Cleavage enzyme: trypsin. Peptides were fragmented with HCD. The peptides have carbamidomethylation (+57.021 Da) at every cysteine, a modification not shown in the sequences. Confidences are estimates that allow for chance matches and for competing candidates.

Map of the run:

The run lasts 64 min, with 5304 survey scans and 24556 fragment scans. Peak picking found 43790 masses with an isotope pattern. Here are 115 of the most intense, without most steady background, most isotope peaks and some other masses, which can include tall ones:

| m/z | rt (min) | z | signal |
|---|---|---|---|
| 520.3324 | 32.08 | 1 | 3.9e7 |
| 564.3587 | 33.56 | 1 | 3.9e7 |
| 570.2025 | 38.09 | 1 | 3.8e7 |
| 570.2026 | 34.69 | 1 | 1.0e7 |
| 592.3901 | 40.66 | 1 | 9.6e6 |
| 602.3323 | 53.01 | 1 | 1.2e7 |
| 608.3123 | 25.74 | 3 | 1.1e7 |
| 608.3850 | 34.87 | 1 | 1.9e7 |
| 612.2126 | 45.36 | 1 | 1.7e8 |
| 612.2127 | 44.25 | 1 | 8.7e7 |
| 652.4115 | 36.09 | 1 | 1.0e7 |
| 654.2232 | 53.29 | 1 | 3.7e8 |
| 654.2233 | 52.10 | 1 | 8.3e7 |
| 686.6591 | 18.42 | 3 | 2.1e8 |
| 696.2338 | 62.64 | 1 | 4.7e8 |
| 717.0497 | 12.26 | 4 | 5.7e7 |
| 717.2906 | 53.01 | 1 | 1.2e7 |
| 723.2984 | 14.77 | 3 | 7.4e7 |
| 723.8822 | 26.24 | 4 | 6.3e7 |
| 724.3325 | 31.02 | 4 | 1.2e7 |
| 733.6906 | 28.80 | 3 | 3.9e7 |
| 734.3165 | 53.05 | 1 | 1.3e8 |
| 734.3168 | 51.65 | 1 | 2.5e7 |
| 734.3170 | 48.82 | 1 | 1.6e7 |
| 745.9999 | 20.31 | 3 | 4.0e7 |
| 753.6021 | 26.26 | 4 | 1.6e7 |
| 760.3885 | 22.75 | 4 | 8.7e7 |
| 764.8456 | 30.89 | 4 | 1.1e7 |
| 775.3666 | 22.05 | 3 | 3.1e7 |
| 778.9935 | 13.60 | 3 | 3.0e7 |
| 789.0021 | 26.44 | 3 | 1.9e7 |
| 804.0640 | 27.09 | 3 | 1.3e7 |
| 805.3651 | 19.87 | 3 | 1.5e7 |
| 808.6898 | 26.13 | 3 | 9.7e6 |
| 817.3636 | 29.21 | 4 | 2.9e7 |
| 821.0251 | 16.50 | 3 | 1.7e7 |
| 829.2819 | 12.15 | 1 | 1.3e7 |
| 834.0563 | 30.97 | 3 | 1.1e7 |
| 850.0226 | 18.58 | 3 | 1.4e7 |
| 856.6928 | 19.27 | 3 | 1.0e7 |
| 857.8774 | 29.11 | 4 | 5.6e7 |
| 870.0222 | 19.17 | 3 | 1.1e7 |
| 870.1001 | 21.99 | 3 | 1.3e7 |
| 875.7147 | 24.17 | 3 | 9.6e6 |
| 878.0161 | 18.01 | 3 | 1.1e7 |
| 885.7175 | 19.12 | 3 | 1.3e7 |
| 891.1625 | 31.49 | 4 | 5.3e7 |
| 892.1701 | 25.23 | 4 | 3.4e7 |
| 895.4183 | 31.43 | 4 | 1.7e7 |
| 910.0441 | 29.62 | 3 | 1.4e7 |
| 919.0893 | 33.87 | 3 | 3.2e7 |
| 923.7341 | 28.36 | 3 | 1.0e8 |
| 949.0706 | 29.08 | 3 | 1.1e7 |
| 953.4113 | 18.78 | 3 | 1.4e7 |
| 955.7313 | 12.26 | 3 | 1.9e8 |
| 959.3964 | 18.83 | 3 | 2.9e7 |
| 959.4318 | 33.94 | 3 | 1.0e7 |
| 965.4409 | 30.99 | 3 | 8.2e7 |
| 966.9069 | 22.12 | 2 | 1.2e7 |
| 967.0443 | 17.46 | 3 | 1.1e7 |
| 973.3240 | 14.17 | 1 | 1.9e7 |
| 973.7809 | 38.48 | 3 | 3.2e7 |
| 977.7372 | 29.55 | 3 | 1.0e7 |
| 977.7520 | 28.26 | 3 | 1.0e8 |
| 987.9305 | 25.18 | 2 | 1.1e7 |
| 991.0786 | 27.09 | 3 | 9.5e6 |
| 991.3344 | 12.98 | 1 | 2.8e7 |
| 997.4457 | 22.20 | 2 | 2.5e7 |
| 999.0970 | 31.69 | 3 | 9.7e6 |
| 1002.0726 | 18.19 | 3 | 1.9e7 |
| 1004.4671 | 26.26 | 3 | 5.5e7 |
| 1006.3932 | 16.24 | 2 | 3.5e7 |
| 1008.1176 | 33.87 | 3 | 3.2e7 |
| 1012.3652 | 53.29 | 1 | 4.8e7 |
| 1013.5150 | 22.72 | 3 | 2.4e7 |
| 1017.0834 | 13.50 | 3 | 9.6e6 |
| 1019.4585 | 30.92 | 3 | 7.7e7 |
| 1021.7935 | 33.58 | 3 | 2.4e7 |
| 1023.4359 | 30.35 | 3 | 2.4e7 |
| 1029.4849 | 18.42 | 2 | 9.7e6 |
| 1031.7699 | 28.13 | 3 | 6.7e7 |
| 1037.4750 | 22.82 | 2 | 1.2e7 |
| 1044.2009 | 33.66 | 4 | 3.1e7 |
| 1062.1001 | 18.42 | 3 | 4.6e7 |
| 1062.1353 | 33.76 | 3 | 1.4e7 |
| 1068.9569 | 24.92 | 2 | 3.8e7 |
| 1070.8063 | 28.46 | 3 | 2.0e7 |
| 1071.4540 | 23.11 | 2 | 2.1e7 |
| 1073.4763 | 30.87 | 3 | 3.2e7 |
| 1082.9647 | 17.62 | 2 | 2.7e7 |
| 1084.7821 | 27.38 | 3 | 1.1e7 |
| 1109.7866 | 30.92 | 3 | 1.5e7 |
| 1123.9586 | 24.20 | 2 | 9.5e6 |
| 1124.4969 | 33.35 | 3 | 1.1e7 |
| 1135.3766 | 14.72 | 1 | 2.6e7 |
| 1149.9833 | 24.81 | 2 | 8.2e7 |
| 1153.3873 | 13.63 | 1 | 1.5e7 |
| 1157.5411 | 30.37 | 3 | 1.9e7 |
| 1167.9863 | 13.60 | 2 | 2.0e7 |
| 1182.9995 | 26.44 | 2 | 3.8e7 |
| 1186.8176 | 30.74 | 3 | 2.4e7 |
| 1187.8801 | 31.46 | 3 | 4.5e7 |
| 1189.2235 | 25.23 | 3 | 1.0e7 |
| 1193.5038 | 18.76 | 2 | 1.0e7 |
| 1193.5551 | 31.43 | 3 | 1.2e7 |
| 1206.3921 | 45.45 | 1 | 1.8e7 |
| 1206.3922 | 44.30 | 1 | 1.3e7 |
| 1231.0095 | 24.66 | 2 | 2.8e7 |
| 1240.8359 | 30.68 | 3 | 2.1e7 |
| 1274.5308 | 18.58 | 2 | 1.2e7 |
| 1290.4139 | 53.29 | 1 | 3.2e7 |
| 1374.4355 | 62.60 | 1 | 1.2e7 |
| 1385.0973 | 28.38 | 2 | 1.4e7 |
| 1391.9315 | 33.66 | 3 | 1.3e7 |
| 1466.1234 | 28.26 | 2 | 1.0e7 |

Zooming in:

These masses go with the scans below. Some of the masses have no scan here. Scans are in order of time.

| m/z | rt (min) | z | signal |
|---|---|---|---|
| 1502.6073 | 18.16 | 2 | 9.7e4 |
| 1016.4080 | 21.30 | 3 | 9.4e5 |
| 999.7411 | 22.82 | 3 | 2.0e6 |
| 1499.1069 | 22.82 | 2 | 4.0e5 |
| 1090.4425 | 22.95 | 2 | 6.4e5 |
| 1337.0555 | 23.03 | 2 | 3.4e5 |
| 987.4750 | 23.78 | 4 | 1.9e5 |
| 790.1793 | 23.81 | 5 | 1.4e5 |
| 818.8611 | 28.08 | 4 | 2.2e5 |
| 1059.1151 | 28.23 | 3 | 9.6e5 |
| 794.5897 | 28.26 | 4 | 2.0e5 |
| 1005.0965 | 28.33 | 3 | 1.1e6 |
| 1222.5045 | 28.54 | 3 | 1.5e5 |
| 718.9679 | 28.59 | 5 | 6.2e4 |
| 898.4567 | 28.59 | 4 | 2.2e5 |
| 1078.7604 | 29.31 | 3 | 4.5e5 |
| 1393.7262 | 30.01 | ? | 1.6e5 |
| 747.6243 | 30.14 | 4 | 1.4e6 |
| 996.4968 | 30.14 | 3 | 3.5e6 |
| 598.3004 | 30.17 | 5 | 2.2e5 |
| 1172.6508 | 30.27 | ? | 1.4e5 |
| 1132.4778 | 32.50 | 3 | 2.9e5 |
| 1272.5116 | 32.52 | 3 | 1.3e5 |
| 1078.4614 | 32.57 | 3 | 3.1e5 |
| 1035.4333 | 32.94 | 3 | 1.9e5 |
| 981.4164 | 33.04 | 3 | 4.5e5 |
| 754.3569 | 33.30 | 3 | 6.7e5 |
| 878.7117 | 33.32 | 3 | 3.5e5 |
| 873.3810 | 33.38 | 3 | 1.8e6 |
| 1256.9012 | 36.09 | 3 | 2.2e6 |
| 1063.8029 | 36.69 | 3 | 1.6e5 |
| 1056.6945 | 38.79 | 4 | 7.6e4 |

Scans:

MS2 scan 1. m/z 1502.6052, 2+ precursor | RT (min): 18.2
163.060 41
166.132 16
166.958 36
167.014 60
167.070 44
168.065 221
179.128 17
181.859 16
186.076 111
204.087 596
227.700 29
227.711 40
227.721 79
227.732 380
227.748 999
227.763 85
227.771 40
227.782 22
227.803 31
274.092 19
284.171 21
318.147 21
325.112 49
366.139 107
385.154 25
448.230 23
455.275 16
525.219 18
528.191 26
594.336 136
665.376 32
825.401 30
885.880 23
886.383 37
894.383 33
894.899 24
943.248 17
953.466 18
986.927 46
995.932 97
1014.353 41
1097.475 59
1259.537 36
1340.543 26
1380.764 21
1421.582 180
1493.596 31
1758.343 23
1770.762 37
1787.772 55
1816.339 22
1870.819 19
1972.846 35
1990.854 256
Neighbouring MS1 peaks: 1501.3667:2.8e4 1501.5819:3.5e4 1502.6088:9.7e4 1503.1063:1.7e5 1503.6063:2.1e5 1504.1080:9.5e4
Ranking:
1. EICSGN[Glycan:HexNAc2Hex5]SSQCAPNVHK	0.90
Ion assignments: 284.171 is y2; 594.336 is y5; 665.376 is y6; 825.401 is y7; 953.466 is y8; 385.154 is b3-H2O; 168.065 is ox HexNAc-2H2O; 186.076 is ox HexNAc-H2O; 204.087 is ox HexNAc; 366.139 is ox HexHexNAc; 528.191 is ox Hex2HexNAc; 894.383 is Y0²⁺; 995.932 is Y1²⁺; 1097.475 is Y2²⁺; 1259.537 is Y4²⁺; 1340.543 is Y5²⁺; 1787.772 is Y0; 1990.854 is Y1; 448.230 is int. PNVH

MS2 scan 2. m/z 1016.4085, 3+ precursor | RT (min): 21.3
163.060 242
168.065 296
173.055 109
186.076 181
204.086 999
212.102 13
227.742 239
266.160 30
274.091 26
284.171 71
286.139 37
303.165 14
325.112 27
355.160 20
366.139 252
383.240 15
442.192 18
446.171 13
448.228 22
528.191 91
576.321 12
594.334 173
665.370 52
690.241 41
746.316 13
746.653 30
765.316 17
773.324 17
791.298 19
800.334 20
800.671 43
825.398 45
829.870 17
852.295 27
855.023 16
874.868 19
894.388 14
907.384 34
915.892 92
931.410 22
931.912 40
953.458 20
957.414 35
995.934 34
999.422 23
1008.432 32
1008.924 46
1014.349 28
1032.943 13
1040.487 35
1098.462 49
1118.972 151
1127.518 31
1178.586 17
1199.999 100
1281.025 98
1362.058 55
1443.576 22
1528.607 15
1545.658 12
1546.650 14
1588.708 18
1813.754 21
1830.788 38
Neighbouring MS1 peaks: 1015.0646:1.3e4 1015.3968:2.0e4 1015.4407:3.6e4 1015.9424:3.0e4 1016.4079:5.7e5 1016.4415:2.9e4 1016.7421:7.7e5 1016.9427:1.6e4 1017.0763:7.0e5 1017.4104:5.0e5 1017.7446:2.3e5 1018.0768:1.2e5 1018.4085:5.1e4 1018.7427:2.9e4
Ranking:
1. EICSGNSSQCAPNVHK plus an N-glycan near 1257 Da; its composition is open, taking the precursor as the M+2 isotope peak	0.90
Ion assignments: 284.171 is y2; 383.240 is y3; 594.334 is y5; 665.370 is y6; 825.398 is y7; 953.458 is y8; 1040.487 is y9; 1127.518 is y10; 1545.658 is y14; 773.324 is y14²⁺; 829.870 is y15²⁺; 266.160 is y2-H2O; 1528.607 is y14-NH3; 168.065 is ox HexNAc-2H2O; 186.076 is ox HexNAc-H2O; 204.086 is ox HexNAc; 366.139 is ox HexHexNAc; 528.191 is ox Hex2HexNAc; 894.388 is Y0²⁺; 995.934 is Y1²⁺; 212.102 is int. PN; 448.228 is int. PNVH; 1546.650 is y14 isotope

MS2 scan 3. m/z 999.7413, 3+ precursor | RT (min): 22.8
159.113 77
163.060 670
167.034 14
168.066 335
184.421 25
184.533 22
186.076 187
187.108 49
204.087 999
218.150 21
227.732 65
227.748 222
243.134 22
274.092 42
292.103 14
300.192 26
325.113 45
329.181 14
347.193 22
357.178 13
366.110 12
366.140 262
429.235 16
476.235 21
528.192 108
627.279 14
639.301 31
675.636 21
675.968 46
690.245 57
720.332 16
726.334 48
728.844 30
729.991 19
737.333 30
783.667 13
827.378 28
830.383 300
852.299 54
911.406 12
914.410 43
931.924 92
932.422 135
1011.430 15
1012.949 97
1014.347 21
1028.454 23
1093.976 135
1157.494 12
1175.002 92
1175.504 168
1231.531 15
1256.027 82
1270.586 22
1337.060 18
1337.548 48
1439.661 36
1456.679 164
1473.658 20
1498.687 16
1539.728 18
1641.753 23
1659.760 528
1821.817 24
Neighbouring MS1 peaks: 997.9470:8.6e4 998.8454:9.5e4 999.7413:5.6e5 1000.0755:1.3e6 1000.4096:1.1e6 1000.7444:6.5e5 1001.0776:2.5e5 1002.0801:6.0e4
Ranking:
1. SVLENSTSYEEAK with an N-glycan of about 1541 Da, composition not settled	0.90
Ion assignments: 218.150 is y2; 347.193 is y3; 476.235 is y4; 639.301 is y5; 726.334 is y6; 827.378 is y7; 914.410 is y8; 1028.454 is y9; 1157.494 is y10; 1270.586 is y11; 187.108 is b2; 300.192 is b3; 429.235 is b4; 329.181 is y3-H2O; 1011.430 is y9-NH3; 627.279 is y11-NH3²⁺; 159.113 is a2; 168.066 is ox HexNAc-2H2O; 186.076 is ox HexNAc-H2O; 204.087 is ox HexNAc; 366.140 is ox HexHexNAc; 528.192 is ox Hex2HexNAc; 675.636 is Y3³⁺; 728.844 is Y0²⁺; 783.667 is Y5³⁺; 830.383 is Y1²⁺; 931.924 is Y2²⁺; 1012.949 is Y3²⁺; 1093.976 is Y4²⁺; 1175.002 is Y5²⁺; 1456.679 is Y0; 1659.760 is Y1; 243.134 is int. LE; 357.178 is int. LEN; 675.968 is Y3³⁺ isotope; 932.422 is Y2²⁺ isotope; 1175.504 is Y5²⁺ isotope

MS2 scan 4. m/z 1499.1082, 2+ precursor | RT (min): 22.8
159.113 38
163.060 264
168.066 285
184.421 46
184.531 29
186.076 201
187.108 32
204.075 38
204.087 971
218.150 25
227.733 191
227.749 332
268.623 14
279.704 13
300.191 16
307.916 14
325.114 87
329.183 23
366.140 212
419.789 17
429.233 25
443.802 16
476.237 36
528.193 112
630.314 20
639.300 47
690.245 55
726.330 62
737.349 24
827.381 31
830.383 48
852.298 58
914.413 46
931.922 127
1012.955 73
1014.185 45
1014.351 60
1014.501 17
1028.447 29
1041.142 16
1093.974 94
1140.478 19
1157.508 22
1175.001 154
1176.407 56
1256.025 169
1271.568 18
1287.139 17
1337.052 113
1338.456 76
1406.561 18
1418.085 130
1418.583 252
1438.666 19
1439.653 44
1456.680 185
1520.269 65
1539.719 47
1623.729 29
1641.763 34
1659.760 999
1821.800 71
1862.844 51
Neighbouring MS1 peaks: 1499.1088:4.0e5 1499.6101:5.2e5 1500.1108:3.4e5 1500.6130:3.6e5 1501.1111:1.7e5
Ranking:
1. SVLEN[Glycan:HexNAc2Hex7]STSYEEAK	0.90
Ion assignments: 218.150 is y2; 476.237 is y4; 639.300 is y5; 726.330 is y6; 827.381 is y7; 914.413 is y8; 1028.447 is y9; 1157.508 is y10; 187.108 is b2; 300.191 is b3; 429.233 is b4; 630.314 is b6; 329.183 is y3-H2O; 1140.478 is y10-NH3; 159.113 is a2; 168.066 is ox HexNAc-2H2O; 186.076 is ox HexNAc-H2O; 204.087 is ox HexNAc; 366.140 is ox HexHexNAc; 528.193 is ox Hex2HexNAc; 830.383 is Y1²⁺; 931.922 is Y2²⁺; 1012.955 is Y3²⁺; 1093.974 is Y4²⁺; 1175.001 is Y5²⁺; 1456.680 is Y0; 1659.760 is Y1; 1862.844 is Y2

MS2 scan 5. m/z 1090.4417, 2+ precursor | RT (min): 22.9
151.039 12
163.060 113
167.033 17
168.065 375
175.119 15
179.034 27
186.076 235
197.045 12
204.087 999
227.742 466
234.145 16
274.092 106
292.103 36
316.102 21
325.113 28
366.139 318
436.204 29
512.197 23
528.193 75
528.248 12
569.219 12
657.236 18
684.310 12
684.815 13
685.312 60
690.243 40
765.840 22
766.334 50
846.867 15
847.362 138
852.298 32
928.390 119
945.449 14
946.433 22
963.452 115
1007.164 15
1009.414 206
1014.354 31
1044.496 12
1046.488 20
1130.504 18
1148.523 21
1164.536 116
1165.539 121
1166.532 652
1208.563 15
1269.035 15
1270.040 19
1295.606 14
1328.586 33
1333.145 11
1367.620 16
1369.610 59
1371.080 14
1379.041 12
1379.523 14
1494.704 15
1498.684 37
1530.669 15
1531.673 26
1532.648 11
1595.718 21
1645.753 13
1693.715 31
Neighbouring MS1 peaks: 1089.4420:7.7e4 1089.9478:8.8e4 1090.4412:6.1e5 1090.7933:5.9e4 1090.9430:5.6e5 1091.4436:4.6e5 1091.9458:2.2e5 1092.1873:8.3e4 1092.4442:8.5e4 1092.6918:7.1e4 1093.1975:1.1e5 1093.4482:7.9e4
Ranking:
1. GIGNWSDSK with an N-glycan of about 1216 Da, composition not settled	0.90
Ion assignments: 234.145 is y2; 436.204 is y4; 528.248 is b5; 168.065 is ox HexNAc-2H2O; 186.076 is ox HexNAc-H2O; 204.087 is ox HexNAc; 366.139 is ox HexHexNAc; 528.193 is ox Hex2HexNAc; 685.312 is Y2²⁺; 766.334 is Y3²⁺; 847.362 is Y4²⁺; 928.390 is Y5²⁺; 963.452 is Y0; 1166.532 is Y1; 1369.610 is Y2; 1531.673 is Y3; 1693.715 is Y4

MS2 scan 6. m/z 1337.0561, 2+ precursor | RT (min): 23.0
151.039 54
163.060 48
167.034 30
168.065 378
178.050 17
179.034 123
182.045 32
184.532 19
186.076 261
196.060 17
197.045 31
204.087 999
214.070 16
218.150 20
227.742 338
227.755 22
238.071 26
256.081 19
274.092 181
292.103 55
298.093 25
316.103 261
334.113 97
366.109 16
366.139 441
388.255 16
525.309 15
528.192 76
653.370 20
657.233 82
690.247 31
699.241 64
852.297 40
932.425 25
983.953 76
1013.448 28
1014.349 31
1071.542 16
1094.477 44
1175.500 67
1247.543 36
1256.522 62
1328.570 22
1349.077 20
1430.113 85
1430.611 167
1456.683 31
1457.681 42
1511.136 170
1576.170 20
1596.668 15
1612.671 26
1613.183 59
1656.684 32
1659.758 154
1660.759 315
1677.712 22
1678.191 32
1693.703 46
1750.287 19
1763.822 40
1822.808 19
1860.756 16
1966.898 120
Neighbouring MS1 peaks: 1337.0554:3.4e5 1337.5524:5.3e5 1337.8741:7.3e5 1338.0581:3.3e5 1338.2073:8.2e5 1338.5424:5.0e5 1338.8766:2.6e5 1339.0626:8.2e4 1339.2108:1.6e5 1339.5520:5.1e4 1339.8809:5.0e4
Ranking: no reliable match

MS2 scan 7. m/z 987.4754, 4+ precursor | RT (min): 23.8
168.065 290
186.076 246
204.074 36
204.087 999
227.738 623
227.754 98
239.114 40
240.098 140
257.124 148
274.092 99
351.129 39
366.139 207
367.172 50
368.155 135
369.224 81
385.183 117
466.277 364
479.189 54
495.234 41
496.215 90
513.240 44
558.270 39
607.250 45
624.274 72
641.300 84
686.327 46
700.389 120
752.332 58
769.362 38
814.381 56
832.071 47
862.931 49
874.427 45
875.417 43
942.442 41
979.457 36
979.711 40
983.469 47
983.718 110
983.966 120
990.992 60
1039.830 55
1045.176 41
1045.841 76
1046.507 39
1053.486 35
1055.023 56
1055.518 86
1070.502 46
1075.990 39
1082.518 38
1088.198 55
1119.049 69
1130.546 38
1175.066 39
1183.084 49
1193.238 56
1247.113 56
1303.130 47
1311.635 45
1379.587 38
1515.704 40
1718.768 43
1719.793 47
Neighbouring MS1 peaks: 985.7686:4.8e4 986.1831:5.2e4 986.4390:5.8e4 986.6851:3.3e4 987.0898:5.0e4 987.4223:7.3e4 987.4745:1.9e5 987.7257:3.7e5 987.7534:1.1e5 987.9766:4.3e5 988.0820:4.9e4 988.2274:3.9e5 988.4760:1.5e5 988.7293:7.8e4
Ranking:
1. GLNSWQQQQQQQQQQQQQQQQQQQQQPHPPPR	0.90
Ion assignments: 369.224 is y3; 466.277 is y4; 700.389 is y6; 862.931 is y14²⁺; 990.992 is y16²⁺; 1055.023 is y17²⁺; 1119.049 is y18²⁺; 1183.084 is y19²⁺; 1247.113 is y20²⁺; 874.427 is y21³⁺; 1045.176 is y25³⁺; 1130.546 is y27³⁺; 558.270 is b5; 686.327 is b6; 814.381 is b7; 942.442 is b8; 1070.502 is b9; 1046.507 is y17-NH3²⁺; 385.183 is int. QQQ; 513.240 is int. QQQQ; 1055.518 is y17²⁺ isotope

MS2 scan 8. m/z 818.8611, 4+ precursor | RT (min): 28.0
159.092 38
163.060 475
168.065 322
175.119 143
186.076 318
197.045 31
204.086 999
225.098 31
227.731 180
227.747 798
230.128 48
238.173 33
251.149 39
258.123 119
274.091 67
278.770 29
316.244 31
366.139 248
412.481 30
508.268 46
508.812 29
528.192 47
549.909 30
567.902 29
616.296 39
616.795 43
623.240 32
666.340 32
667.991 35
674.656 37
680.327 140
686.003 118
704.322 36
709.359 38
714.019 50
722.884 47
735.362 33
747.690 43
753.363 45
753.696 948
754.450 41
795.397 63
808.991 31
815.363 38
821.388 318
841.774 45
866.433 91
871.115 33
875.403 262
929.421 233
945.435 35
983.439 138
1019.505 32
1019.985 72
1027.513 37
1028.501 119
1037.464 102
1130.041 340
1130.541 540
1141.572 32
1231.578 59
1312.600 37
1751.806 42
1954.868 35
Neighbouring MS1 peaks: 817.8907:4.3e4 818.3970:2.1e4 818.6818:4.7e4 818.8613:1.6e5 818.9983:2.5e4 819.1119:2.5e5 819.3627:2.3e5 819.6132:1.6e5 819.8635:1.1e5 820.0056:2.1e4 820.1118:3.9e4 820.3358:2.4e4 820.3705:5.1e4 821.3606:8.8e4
Ranking:
1. WALHSASVSHN[Glycan:HexNAc2Hex5]ASAFTVDR	0.90
Ion assignments: 175.119 is y1; 795.397 is y7; 866.433 is y8; 258.123 is b2; 508.268 is b4; 666.340 is b6; 753.363 is b7; 735.362 is b7-H2O; 230.128 is a2; 168.065 is ox HexNAc-2H2O; 186.076 is ox HexNAc-H2O; 204.086 is ox HexNAc; 366.139 is ox HexHexNAc; 528.192 is ox Hex2HexNAc; 616.296 is Y2⁴⁺; 686.003 is Y0³⁺; 753.696 is Y1³⁺; 821.388 is Y2³⁺; 875.403 is Y3³⁺; 929.421 is Y4³⁺; 983.439 is Y5³⁺; 1028.501 is Y0²⁺; 1130.041 is Y1²⁺; 1231.578 is Y2²⁺; 1312.600 is Y3²⁺; 225.098 is int. HS; 251.149 is int. LH; 159.092 is imm(W); 1130.541 is Y1²⁺ isotope

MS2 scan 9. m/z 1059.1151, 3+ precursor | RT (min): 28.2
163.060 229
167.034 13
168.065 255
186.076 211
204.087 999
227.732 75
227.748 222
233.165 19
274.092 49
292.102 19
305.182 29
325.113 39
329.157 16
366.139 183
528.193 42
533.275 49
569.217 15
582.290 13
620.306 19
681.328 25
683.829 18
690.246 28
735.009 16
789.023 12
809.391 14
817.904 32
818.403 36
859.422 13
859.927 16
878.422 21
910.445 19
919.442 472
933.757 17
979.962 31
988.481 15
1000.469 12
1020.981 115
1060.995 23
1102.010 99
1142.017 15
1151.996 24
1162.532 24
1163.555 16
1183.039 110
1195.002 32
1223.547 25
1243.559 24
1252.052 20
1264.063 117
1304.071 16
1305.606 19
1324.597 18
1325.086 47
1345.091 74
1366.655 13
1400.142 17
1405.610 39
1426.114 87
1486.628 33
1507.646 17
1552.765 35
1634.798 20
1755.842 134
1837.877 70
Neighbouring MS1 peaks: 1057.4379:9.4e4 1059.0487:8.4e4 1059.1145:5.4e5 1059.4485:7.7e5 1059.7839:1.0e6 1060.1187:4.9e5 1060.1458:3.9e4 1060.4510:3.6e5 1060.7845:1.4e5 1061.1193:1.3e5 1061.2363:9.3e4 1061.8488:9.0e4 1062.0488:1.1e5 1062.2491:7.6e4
Ranking:
1. RGDLNINM[Oxidation]TSPMGTK with an N-glycan of about 1525 Da, composition not settled	0.90
Ion assignments: 305.182 is y3; 533.275 is y5; 620.306 is y6; 329.157 is b3; 1305.606 is y12-NH3; 168.065 is ox HexNAc-2H2O; 186.076 is ox HexNAc-H2O; 204.087 is ox HexNAc; 366.139 is ox HexHexNAc; 528.193 is ox Hex2HexNAc; 735.009 is Y2+Fuc³⁺; 1000.469 is Y1+Fuc²⁺; 1102.010 is Y2+Fuc²⁺

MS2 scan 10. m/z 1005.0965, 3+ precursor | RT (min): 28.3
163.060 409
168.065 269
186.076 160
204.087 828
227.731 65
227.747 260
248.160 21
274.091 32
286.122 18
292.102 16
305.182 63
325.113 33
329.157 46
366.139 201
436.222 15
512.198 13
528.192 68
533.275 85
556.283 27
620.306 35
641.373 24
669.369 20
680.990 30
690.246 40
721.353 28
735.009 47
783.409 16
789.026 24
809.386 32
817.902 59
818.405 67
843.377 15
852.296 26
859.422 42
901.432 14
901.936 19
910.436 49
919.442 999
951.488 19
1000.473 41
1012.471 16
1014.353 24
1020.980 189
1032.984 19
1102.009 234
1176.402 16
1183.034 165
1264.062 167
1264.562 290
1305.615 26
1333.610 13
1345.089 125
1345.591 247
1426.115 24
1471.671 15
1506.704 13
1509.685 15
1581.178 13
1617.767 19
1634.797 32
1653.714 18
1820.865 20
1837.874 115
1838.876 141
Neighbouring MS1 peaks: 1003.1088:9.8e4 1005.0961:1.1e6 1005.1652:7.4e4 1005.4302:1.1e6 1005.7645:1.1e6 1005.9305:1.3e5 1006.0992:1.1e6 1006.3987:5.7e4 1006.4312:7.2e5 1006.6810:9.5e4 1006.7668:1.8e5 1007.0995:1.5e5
Ranking:
1. RGDLNINMTSPMGTK with an N-glycan of about 1378 Da, composition not settled	0.90
Ion assignments: 248.160 is y2; 305.182 is y3; 436.222 is y4; 533.275 is y5; 620.306 is y6; 721.353 is y7; 329.157 is b3; 556.283 is b5; 669.369 is b6; 783.409 is b7; 1471.671 is b14-NH3; 641.373 is a6; 168.065 is ox HexNAc-2H2O; 186.076 is ox HexNAc-H2O; 204.087 is ox HexNAc; 366.139 is ox HexHexNAc; 528.192 is ox Hex2HexNAc; 680.990 is Y2³⁺; 735.009 is Y3³⁺; 789.026 is Y4³⁺; 817.902 is Y0²⁺; 919.442 is Y1²⁺; 1020.980 is Y2²⁺; 1102.009 is Y3²⁺; 1183.034 is Y4²⁺; 1264.062 is Y5²⁺; 1634.797 is Y0; 1837.874 is Y1; 286.122 is int. PMG; 818.405 is Y0²⁺ isotope; 1264.562 is Y5²⁺ isotope; 1838.876 is Y1 isotope

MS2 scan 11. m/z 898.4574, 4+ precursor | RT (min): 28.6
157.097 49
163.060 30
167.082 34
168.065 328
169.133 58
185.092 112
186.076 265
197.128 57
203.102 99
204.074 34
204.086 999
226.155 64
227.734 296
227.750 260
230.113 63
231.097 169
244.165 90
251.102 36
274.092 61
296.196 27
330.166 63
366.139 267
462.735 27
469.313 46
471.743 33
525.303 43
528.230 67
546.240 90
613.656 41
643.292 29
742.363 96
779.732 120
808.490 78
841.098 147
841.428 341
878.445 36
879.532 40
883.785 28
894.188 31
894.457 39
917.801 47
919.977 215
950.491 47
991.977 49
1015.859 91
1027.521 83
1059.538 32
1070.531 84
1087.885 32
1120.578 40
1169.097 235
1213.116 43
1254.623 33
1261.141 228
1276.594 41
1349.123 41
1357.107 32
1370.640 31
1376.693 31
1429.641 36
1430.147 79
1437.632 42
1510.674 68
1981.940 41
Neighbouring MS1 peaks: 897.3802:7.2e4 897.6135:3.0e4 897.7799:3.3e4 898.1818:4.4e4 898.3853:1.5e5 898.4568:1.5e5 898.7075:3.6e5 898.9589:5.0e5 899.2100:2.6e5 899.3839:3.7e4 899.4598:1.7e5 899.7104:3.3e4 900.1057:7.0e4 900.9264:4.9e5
Ranking:
1. TEVSEPVVTQPSPSVSQPSSSQSEEKAPELPKPK	0.90
Ion assignments: 244.165 is y2; 469.313 is y4; 808.490 is y7; 879.532 is y8; 919.977 is y17²⁺; 613.656 is y17³⁺; 1027.521 is y19²⁺; 1120.578 is y21²⁺; 1169.097 is y22²⁺; 779.732 is y22³⁺; 1261.141 is y24²⁺; 841.098 is y24³⁺; 883.785 is y25³⁺; 950.491 is y27³⁺; 1015.859 is y29³⁺; 1087.885 is y31³⁺; 231.097 is b2; 330.166 is b3; 546.240 is b5; 643.292 is b6; 742.363 is b7; 841.428 is b8; 1070.531 is b10; 1254.623 is b12; 226.155 is y2-H2O; 528.230 is b5-H2O; 203.102 is a2; 157.097 is int. PS-CO; 167.082 is int. PS-H2O; 169.133 is int. PV-CO; 185.092 is int. PS; 197.128 is int. PV; 230.113 is int. TQ; 296.196 is int. PVV; 525.303 is int. PVVTQ

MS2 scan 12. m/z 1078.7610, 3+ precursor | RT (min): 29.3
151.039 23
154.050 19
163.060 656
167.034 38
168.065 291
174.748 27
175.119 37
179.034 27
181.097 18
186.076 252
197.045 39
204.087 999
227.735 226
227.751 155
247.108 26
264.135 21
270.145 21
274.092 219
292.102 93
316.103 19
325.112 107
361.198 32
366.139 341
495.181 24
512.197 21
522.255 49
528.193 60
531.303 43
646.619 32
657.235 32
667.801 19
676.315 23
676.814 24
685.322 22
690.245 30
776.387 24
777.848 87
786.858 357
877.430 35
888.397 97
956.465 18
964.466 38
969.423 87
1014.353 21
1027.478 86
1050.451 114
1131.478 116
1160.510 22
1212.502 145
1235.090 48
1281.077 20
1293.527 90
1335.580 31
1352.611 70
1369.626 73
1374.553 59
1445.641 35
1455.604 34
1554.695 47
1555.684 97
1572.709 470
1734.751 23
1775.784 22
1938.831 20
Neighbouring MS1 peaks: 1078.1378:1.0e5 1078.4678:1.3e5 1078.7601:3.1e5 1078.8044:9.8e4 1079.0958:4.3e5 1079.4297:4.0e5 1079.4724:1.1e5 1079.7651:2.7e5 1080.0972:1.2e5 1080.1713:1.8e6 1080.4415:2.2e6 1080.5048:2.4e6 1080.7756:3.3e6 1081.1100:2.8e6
Ranking:
1. QYNSTNMGLWR with an N-glycan of about 1865 Da, composition not settled	0.90
Ion assignments: 175.119 is y1; 361.198 is y2; 531.303 is y4; 776.387 is y6; 877.430 is y7; 964.466 is y8; 264.135 is a2; 168.065 is ox HexNAc-2H2O; 186.076 is ox HexNAc-H2O; 204.087 is ox HexNAc; 366.139 is ox HexHexNAc; 528.193 is ox Hex2HexNAc; 646.619 is Y3³⁺; 685.322 is Y0²⁺; 786.858 is Y1²⁺; 888.397 is Y2²⁺; 969.423 is Y3²⁺; 1050.451 is Y4²⁺; 1131.478 is Y5²⁺; 1369.626 is Y0; 1572.709 is Y1; 1775.784 is Y2

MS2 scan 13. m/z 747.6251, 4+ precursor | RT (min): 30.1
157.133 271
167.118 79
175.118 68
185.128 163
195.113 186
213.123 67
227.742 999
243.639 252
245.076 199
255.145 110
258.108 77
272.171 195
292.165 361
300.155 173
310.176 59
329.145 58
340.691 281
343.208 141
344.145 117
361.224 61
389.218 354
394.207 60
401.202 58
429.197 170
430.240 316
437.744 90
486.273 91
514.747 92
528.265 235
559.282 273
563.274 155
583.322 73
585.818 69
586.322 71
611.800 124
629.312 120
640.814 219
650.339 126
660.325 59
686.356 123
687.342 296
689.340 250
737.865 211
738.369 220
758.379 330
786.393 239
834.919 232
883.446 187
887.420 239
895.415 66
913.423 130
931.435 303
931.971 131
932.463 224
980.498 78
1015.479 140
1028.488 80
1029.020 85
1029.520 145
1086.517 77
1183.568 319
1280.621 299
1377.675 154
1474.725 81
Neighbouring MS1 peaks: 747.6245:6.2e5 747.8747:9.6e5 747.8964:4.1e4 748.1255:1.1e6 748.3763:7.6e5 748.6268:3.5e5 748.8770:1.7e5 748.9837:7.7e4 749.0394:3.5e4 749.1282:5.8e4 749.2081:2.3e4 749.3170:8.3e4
Ranking:
1. ALDEVTSSQPPPPPPPPPPAQEAQESAPR	0.99
Ion assignments: 175.118 is y1; 272.171 is y2; 343.208 is y3; 430.240 is y4; 559.282 is y5; 687.342 is y6; 758.379 is y7; 887.420 is y8; 1015.479 is y9; 1086.517 is y10; 1183.568 is y11; 1280.621 is y12; 640.814 is y12²⁺; 1377.675 is y13; 689.340 is y13²⁺; 1474.725 is y14; 737.865 is y14²⁺; 786.393 is y15²⁺; 834.919 is y16²⁺; 883.446 is y17²⁺; 931.971 is y18²⁺; 980.498 is y19²⁺; 1029.020 is y20²⁺; 185.128 is b2; 300.155 is b3; 429.197 is b4; 528.265 is b5; 629.312 is b6; 931.435 is b9; 1028.488 is b10; 255.145 is y2-NH3; 167.118 is b2-H2O; 913.423 is b9-H2O; 157.133 is a2; 401.202 is a4; 195.113 is int. PP; 245.076 is int. DE; 258.108 is int. QE; 292.165 is int. PPP; 329.145 is int. AQE; 344.145 is int. DEV; 389.218 is int. PPPP; 394.207 is int. PPAQ; 486.273 is int. PPPPP; 583.322 is int. PPPPPP; 738.369 is y14²⁺ isotope; 1029.520 is y20²⁺ isotope

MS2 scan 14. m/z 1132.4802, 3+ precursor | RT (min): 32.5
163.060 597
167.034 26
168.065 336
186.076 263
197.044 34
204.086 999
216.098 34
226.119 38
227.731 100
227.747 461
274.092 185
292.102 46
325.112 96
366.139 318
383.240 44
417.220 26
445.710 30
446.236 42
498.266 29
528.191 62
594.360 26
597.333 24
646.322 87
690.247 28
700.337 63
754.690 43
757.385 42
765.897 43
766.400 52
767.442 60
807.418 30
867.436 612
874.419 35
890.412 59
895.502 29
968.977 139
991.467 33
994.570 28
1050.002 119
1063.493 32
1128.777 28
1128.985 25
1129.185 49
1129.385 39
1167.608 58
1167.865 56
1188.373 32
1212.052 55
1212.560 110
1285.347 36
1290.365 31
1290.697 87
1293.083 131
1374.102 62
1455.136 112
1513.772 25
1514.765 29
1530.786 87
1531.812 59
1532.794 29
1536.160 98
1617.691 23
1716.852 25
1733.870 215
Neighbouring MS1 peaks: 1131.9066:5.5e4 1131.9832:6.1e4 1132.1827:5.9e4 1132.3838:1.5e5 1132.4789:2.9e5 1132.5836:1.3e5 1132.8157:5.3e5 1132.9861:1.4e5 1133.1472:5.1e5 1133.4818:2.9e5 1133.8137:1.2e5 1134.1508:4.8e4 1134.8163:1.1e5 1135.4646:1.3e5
Ranking:
1. TNSSFVQGLVDHVK with an N-glycan of about 1865 Da, composition not settled	0.90
Ion assignments: 383.240 is y3; 498.266 is y4; 597.333 is y5; 767.442 is y7; 895.502 is y8; 994.570 is y9; 216.098 is b2; 168.065 is ox HexNAc-2H2O; 186.076 is ox HexNAc-H2O; 204.086 is ox HexNAc; 366.139 is ox HexHexNAc; 528.191 is ox Hex2HexNAc; 646.322 is Y2³⁺; 700.337 is Y3³⁺; 765.897 is Y0²⁺; 867.436 is Y1²⁺; 968.977 is Y2²⁺; 1050.002 is Y3²⁺; 1212.052 is Y5²⁺; 1530.786 is Y0; 1733.870 is Y1; 766.400 is Y0²⁺ isotope; 1212.560 is Y5²⁺ isotope

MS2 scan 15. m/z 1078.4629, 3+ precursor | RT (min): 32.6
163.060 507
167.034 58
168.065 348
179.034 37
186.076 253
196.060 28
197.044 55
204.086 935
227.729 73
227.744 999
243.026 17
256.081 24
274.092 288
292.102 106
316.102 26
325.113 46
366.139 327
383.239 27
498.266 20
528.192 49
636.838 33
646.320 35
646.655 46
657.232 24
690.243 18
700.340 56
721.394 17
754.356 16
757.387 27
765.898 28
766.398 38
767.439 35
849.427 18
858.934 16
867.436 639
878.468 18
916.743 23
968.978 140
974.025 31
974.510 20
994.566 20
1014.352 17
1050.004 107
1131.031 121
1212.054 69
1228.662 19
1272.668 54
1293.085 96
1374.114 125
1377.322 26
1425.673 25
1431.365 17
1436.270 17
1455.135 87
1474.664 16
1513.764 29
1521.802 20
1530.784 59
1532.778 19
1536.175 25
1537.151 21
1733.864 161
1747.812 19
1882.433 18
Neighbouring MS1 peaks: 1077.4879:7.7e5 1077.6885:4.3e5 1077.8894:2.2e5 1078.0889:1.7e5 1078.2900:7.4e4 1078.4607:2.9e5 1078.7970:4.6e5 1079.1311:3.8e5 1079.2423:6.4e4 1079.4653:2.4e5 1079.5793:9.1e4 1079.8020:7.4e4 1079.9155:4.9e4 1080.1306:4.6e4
Ranking:
1. TNSSFVQGLVDHVK carrying about 1703 Da of N-glycan of unsettled composition	0.90
Ion assignments: 383.239 is y3; 498.266 is y4; 767.439 is y7; 994.566 is y9; 1228.662 is y11; 878.468 is y8-NH3; 168.065 is ox HexNAc-2H2O; 186.076 is ox HexNAc-H2O; 204.086 is ox HexNAc; 366.139 is ox HexHexNAc; 528.192 is ox Hex2HexNAc; 646.320 is Y2³⁺; 700.340 is Y3³⁺; 754.356 is Y4³⁺; 765.898 is Y0²⁺; 867.436 is Y1²⁺; 968.978 is Y2²⁺; 1050.004 is Y3²⁺; 1131.031 is Y4²⁺; 1212.054 is Y5²⁺; 1530.784 is Y0; 1733.864 is Y1; 646.655 is Y2³⁺ isotope; 766.398 is Y0²⁺ isotope

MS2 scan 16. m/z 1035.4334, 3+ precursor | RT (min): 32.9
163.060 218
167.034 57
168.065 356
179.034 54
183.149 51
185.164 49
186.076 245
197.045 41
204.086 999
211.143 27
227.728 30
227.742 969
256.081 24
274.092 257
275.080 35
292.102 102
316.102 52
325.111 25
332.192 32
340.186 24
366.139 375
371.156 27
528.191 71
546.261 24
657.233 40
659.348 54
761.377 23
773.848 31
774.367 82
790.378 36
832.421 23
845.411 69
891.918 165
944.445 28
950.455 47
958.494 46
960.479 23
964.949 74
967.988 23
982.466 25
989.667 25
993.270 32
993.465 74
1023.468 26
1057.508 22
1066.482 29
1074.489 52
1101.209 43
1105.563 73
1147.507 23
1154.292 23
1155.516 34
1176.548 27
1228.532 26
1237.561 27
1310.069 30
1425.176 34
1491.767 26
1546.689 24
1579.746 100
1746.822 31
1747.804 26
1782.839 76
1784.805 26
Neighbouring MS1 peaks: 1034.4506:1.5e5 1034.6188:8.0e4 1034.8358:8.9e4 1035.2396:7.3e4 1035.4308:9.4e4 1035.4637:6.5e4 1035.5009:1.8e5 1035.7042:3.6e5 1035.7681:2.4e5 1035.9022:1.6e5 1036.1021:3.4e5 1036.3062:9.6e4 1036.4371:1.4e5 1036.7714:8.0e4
Ranking:
1. NCSIFLADINQER plus an N-glycan near 1525 Da; its composition is open	0.90
Ion assignments: 546.261 is y4; 659.348 is y5; 774.367 is y6; 845.411 is y7; 958.494 is y8; 1105.563 is y9; 275.080 is b2; 168.065 is ox HexNAc-2H2O; 186.076 is ox HexNAc-H2O; 204.086 is ox HexNAc; 366.139 is ox HexHexNAc; 528.191 is ox Hex2HexNAc; 790.378 is Y0²⁺; 891.918 is Y1²⁺; 964.949 is Y1+Fuc²⁺; 993.465 is Y2²⁺; 1066.482 is Y2+Fuc²⁺; 1074.489 is Y3²⁺; 1155.516 is Y4²⁺; 1579.746 is Y0; 1782.839 is Y1

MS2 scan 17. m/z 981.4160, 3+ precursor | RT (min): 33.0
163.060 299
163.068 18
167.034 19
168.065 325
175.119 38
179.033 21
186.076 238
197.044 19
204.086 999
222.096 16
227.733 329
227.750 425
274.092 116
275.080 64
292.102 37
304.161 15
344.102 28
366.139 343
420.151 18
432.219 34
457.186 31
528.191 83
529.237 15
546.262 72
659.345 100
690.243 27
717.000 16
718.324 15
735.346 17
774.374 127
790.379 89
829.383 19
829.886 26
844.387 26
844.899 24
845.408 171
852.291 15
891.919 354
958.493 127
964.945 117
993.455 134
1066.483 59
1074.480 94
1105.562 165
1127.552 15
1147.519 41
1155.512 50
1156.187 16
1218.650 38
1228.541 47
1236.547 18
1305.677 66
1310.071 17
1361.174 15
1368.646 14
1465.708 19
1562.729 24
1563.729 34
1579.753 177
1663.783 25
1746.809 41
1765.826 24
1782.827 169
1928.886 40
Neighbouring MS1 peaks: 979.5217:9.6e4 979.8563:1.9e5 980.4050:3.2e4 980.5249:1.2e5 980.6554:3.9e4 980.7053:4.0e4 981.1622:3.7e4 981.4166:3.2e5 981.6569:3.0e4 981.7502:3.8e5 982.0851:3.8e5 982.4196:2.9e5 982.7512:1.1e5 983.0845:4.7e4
Ranking:
1. NCSIFLADINQER plus an N-glycan near 1362 Da; its composition is open	0.90
Ion assignments: 175.119 is y1; 304.161 is y2; 432.219 is y3; 546.262 is y4; 659.345 is y5; 774.374 is y6; 845.408 is y7; 958.493 is y8; 1105.562 is y9; 1218.650 is y10; 1305.677 is y11; 1465.708 is y12; 275.080 is b2; 735.346 is b6; 529.237 is y4-NH3; 344.102 is b3-H2O; 457.186 is b4-H2O; 718.324 is b6-NH3; 168.065 is ox HexNAc-2H2O; 186.076 is ox HexNAc-H2O; 204.086 is ox HexNAc; 366.139 is ox HexHexNAc; 528.191 is ox Hex2HexNAc; 790.379 is Y0²⁺; 891.919 is Y1²⁺; 964.945 is Y1+Fuc²⁺; 993.455 is Y2²⁺; 1066.483 is Y2+Fuc²⁺; 1074.480 is Y3²⁺; 1155.512 is Y4²⁺; 1236.547 is Y5²⁺; 1579.753 is Y0; 1782.827 is Y1; 1928.886 is Y1+Fuc

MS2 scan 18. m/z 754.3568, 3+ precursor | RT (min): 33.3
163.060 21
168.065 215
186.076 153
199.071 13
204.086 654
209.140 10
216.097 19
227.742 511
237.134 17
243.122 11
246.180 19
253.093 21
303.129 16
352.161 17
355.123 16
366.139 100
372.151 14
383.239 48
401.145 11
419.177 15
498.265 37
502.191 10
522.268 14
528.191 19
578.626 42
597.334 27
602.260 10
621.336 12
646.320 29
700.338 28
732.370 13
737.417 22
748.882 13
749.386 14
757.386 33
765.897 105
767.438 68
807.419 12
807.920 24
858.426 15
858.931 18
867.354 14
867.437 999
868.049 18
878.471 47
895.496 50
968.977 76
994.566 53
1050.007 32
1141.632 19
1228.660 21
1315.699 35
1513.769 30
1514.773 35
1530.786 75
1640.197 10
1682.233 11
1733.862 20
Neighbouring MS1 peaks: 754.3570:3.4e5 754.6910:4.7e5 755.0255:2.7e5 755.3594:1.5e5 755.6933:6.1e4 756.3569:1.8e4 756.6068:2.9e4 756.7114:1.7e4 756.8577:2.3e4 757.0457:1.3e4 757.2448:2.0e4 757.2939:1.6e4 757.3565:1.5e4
Ranking:
1. TN[Glycan:HexNAc2Hex2]SSFVQGLVDHVK	0.90
Ion assignments: 246.180 is y2; 383.239 is y3; 498.265 is y4; 597.334 is y5; 767.438 is y7; 895.496 is y8; 994.566 is y9; 1141.632 is y10; 1228.660 is y11; 1315.699 is y12; 216.097 is b2; 303.129 is b3; 878.471 is y8-NH3; 199.071 is b2-NH3; 372.151 is b4-H2O; 168.065 is ox HexNAc-2H2O; 186.076 is ox HexNAc-H2O; 204.086 is ox HexNAc; 366.139 is ox HexHexNAc; 528.191 is ox Hex2HexNAc; 578.626 is Y1³⁺; 646.320 is Y2³⁺; 700.338 is Y3³⁺; 765.897 is Y0²⁺; 867.437 is Y1²⁺; 968.977 is Y2²⁺; 1050.007 is Y3²⁺; 1530.786 is Y0; 1733.862 is Y1; 209.140 is int. HV-CO; 237.134 is int. HV; 253.093 is int. DH; 352.161 is int. VDH

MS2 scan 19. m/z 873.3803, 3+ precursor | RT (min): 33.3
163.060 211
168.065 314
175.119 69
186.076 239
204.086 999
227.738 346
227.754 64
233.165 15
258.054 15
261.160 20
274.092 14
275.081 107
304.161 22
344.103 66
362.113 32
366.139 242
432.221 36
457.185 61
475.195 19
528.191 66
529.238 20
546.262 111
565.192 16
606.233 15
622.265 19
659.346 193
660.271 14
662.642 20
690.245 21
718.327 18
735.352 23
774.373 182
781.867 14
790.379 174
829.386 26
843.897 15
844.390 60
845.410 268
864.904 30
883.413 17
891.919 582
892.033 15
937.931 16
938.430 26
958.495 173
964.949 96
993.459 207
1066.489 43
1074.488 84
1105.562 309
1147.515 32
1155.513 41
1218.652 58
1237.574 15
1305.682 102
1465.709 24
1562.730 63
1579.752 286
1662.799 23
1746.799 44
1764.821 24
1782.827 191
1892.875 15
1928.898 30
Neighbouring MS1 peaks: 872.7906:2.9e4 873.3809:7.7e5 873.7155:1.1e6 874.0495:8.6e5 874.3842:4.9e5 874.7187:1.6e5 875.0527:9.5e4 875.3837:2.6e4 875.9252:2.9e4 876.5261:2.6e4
Ranking:
1. N[Glycan:HexNAc2Hex3Fuc1]CSIFLADINQER	0.90
Ion assignments: 175.119 is y1; 304.161 is y2; 432.221 is y3; 546.262 is y4; 659.346 is y5; 774.373 is y6; 845.410 is y7; 958.495 is y8; 1105.562 is y9; 1218.652 is y10; 1305.682 is y11; 1465.709 is y12; 275.081 is b2; 362.113 is b3; 475.195 is b4; 622.265 is b5; 735.352 is b6; 529.238 is y4-NH3; 258.054 is b2-NH3; 344.103 is b3-H2O; 457.185 is b4-H2O; 718.327 is b6-NH3; 168.065 is ox HexNAc-2H2O; 186.076 is ox HexNAc-H2O; 204.086 is ox HexNAc; 366.139 is ox HexHexNAc; 528.191 is ox Hex2HexNAc; 662.642 is Y2³⁺; 790.379 is Y0²⁺; 891.919 is Y1²⁺; 964.949 is Y1+Fuc²⁺; 993.459 is Y2²⁺; 1066.489 is Y2+Fuc²⁺; 1074.488 is Y3²⁺; 1155.513 is Y4²⁺; 1579.752 is Y0; 1782.827 is Y1; 1928.898 is Y1+Fuc; 233.165 is int. IF-CO; 261.160 is int. IF

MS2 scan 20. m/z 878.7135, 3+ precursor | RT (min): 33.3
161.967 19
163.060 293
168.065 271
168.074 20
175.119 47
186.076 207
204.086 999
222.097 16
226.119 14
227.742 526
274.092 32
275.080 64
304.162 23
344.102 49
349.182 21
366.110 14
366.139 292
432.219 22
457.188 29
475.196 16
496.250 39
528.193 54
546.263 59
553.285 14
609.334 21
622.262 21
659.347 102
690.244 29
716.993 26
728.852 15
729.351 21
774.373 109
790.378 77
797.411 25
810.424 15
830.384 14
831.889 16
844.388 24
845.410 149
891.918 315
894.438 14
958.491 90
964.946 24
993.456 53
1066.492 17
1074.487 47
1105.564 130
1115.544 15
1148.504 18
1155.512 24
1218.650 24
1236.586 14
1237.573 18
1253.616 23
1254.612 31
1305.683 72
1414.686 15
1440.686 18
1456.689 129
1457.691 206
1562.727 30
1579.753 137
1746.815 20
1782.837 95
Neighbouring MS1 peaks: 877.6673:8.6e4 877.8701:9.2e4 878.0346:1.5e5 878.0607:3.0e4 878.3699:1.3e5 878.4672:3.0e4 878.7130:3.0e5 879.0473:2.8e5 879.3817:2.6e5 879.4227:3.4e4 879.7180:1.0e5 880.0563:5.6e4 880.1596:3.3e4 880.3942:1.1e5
Ranking:
1. NCSIFLADINQER, glycosylated (about 1054 Da of glycan, composition uncertain)	0.90
Ion assignments: 175.119 is y1; 304.162 is y2; 432.219 is y3; 546.263 is y4; 659.347 is y5; 774.373 is y6; 845.410 is y7; 958.491 is y8; 1105.564 is y9; 553.285 is y9²⁺; 1218.650 is y10; 1305.683 is y11; 275.080 is b2; 475.196 is b4; 622.262 is b5; 344.102 is b3-H2O; 457.188 is b4-H2O; 168.065 is ox HexNAc-2H2O; 186.076 is ox HexNAc-H2O; 204.086 is ox HexNAc; 366.139 is ox HexHexNAc; 528.193 is ox Hex2HexNAc; 790.378 is Y0²⁺; 891.918 is Y1²⁺; 993.456 is Y2²⁺; 1074.487 is Y3²⁺; 1155.512 is Y4²⁺; 1579.753 is Y0; 1782.837 is Y1

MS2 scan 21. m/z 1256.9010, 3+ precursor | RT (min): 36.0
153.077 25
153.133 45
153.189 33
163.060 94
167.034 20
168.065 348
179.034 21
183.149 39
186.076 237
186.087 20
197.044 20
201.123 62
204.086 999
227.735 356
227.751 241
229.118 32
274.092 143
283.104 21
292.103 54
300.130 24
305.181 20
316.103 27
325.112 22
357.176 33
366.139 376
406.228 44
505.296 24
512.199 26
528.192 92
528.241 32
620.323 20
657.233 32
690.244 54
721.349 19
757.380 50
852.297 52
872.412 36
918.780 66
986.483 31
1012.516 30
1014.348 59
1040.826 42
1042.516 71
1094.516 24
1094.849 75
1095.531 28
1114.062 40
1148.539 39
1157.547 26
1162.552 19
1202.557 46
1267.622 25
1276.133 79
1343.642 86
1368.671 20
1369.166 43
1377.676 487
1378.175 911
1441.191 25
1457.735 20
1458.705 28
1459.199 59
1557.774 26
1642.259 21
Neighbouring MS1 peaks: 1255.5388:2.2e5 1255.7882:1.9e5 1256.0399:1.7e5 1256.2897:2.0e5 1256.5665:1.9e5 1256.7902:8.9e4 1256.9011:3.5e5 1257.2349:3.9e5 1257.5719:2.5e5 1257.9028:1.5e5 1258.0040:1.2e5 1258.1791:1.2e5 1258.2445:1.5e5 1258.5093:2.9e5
Ranking:
1. DLQGNPIANATISVDGIDHDVTSAK plus an N-glycan near 1216 Da; its composition is open, taking the precursor as the M+1 isotope peak	0.90
Ion assignments: 305.181 is y3; 406.228 is y4; 505.296 is y5; 620.323 is y6; 757.380 is y7; 872.412 is y8; 1042.516 is y10; 1157.547 is y11; 1343.642 is y13; 1557.774 is y15; 1012.516 is y20²⁺; 229.118 is b2; 357.176 is b3; 528.241 is b5; 721.349 is b7-NH3; 201.123 is a2; 168.065 is ox HexNAc-2H2O; 186.076 is ox HexNAc-H2O; 204.086 is ox HexNAc; 366.139 is ox HexHexNAc; 528.192 is ox Hex2HexNAc; 918.780 is Y1³⁺; 986.483 is Y2³⁺; 1094.516 is Y4³⁺; 1148.539 is Y5³⁺; 1276.133 is Y0²⁺; 186.087 is int. QG; 300.130 is int. QGN; 1094.849 is Y4³⁺ isotope

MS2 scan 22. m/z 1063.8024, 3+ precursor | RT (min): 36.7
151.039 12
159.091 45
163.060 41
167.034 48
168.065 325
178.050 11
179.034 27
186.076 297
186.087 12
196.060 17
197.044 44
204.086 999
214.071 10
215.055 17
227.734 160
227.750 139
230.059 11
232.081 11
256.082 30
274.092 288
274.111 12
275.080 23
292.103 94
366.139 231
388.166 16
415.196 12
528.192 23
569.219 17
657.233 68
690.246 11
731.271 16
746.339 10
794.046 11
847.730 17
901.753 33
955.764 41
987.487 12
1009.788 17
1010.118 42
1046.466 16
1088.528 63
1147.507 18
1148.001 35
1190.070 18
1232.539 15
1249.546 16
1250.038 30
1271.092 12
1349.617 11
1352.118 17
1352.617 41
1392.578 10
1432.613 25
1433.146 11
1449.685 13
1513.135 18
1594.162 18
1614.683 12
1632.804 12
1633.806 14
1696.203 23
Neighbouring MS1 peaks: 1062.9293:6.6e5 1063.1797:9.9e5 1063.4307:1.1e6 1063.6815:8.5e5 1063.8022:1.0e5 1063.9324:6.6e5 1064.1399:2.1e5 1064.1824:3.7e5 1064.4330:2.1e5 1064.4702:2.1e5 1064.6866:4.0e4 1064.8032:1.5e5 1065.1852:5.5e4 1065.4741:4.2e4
Ranking: no peptide assigned

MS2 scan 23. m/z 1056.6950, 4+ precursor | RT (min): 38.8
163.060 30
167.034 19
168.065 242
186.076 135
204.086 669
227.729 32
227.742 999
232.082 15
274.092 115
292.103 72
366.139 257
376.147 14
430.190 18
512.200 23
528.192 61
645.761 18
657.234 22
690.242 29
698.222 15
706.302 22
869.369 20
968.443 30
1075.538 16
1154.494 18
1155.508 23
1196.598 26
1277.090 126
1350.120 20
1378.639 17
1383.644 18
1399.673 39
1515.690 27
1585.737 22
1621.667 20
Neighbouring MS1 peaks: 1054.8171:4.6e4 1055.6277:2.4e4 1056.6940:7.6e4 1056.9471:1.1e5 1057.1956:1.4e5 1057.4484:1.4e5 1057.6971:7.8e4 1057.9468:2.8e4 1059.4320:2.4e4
Ranking:
1. TEAGAFEYVADPTFENFTGGVK carrying about 1874 Da of N-glycan of unsettled composition	0.90
Ion assignments: 1196.598 is y11; 430.190 is b5; 706.302 is b7; 869.369 is b8; 968.443 is b9; 1154.494 is b11; 168.065 is ox HexNAc-2H2O; 186.076 is ox HexNAc-H2O; 204.086 is ox HexNAc; 366.139 is ox HexHexNAc; 512.200 is ox HexHexNAcFuc; 528.192 is ox Hex2HexNAc; 1277.090 is Y1²⁺; 1350.120 is Y1+Fuc²⁺; 1378.639 is Y2²⁺

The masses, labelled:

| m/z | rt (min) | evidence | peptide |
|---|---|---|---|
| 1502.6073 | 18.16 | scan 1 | EICSGN[Glycan:HexNAc2Hex5]SSQCAPNVHK |
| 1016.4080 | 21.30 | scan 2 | EICSGNSSQCAPNVHK carrying about 1257 Da of N-glycan of unsettled composition, taking the precursor as the M+2 isotope peak |
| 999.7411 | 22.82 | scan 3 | SVLENSTSYEEAK, glycosylated (about 1541 Da of glycan, composition uncertain) |
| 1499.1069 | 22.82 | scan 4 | SVLEN[Glycan:HexNAc2Hex7]STSYEEAK |
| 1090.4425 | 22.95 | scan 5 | GIGNWSDSK, glycosylated (about 1216 Da of glycan, composition uncertain) |
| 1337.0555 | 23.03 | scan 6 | not assigned |
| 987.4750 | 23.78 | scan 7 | GLNSWQQQQQQQQQQQQQQQQQQQQQPHPPPR |
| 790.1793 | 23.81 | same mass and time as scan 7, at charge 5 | GLNSWQQQQQQQQQQQQQQQQQQQQQPHPPPR |
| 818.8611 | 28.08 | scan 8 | WALHSASVSHN[Glycan:HexNAc2Hex5]ASAFTVDR |
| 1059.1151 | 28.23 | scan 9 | RGDLNINM[Oxidation]TSPMGTK, glycosylated (about 1525 Da of glycan, composition uncertain) |
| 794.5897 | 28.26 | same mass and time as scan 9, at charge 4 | RGDLNINM[Oxidation]TSPMGTK, glycosylated (about 1525 Da of glycan, composition uncertain) |
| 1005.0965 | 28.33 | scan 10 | RGDLNINMTSPMGTK plus an N-glycan near 1378 Da; its composition is open |
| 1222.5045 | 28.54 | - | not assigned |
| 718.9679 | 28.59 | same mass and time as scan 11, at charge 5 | TEVSEPVVTQPSPSVSQPSSSQSEEKAPELPKPK |
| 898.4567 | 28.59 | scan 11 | TEVSEPVVTQPSPSVSQPSSSQSEEKAPELPKPK |
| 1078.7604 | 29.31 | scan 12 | QYNSTNMGLWR plus an N-glycan near 1865 Da; its composition is open |
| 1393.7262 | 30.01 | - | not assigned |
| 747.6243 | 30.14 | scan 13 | ALDEVTSSQPPPPPPPPPPAQEAQESAPR |
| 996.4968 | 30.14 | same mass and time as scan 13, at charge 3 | ALDEVTSSQPPPPPPPPPPAQEAQESAPR |
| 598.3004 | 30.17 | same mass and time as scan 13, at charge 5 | ALDEVTSSQPPPPPPPPPPAQEAQESAPR |
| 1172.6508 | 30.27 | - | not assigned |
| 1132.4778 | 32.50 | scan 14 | TNSSFVQGLVDHVK carrying about 1865 Da of N-glycan of unsettled composition |
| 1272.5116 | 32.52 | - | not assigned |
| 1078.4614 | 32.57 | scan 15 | TNSSFVQGLVDHVK plus an N-glycan near 1703 Da; its composition is open |
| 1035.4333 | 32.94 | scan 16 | NCSIFLADINQER carrying about 1525 Da of N-glycan of unsettled composition |
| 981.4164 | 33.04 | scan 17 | NCSIFLADINQER carrying about 1362 Da of N-glycan of unsettled composition |
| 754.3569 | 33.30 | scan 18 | TN[Glycan:HexNAc2Hex2]SSFVQGLVDHVK |
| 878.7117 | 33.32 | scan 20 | NCSIFLADINQER, glycosylated (about 1054 Da of glycan, composition uncertain) |
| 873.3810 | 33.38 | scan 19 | N[Glycan:HexNAc2Hex3Fuc1]CSIFLADINQER |
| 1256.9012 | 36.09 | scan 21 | DLQGNPIANATISVDGIDHDVTSAK with an N-glycan of about 1216 Da, composition not settled, taking the precursor as the M+1 isotope peak |
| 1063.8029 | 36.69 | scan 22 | not assigned |
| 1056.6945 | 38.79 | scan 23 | TEAGAFEYVADPTFENFTGGVK with an N-glycan of about 1874 Da, composition not settled |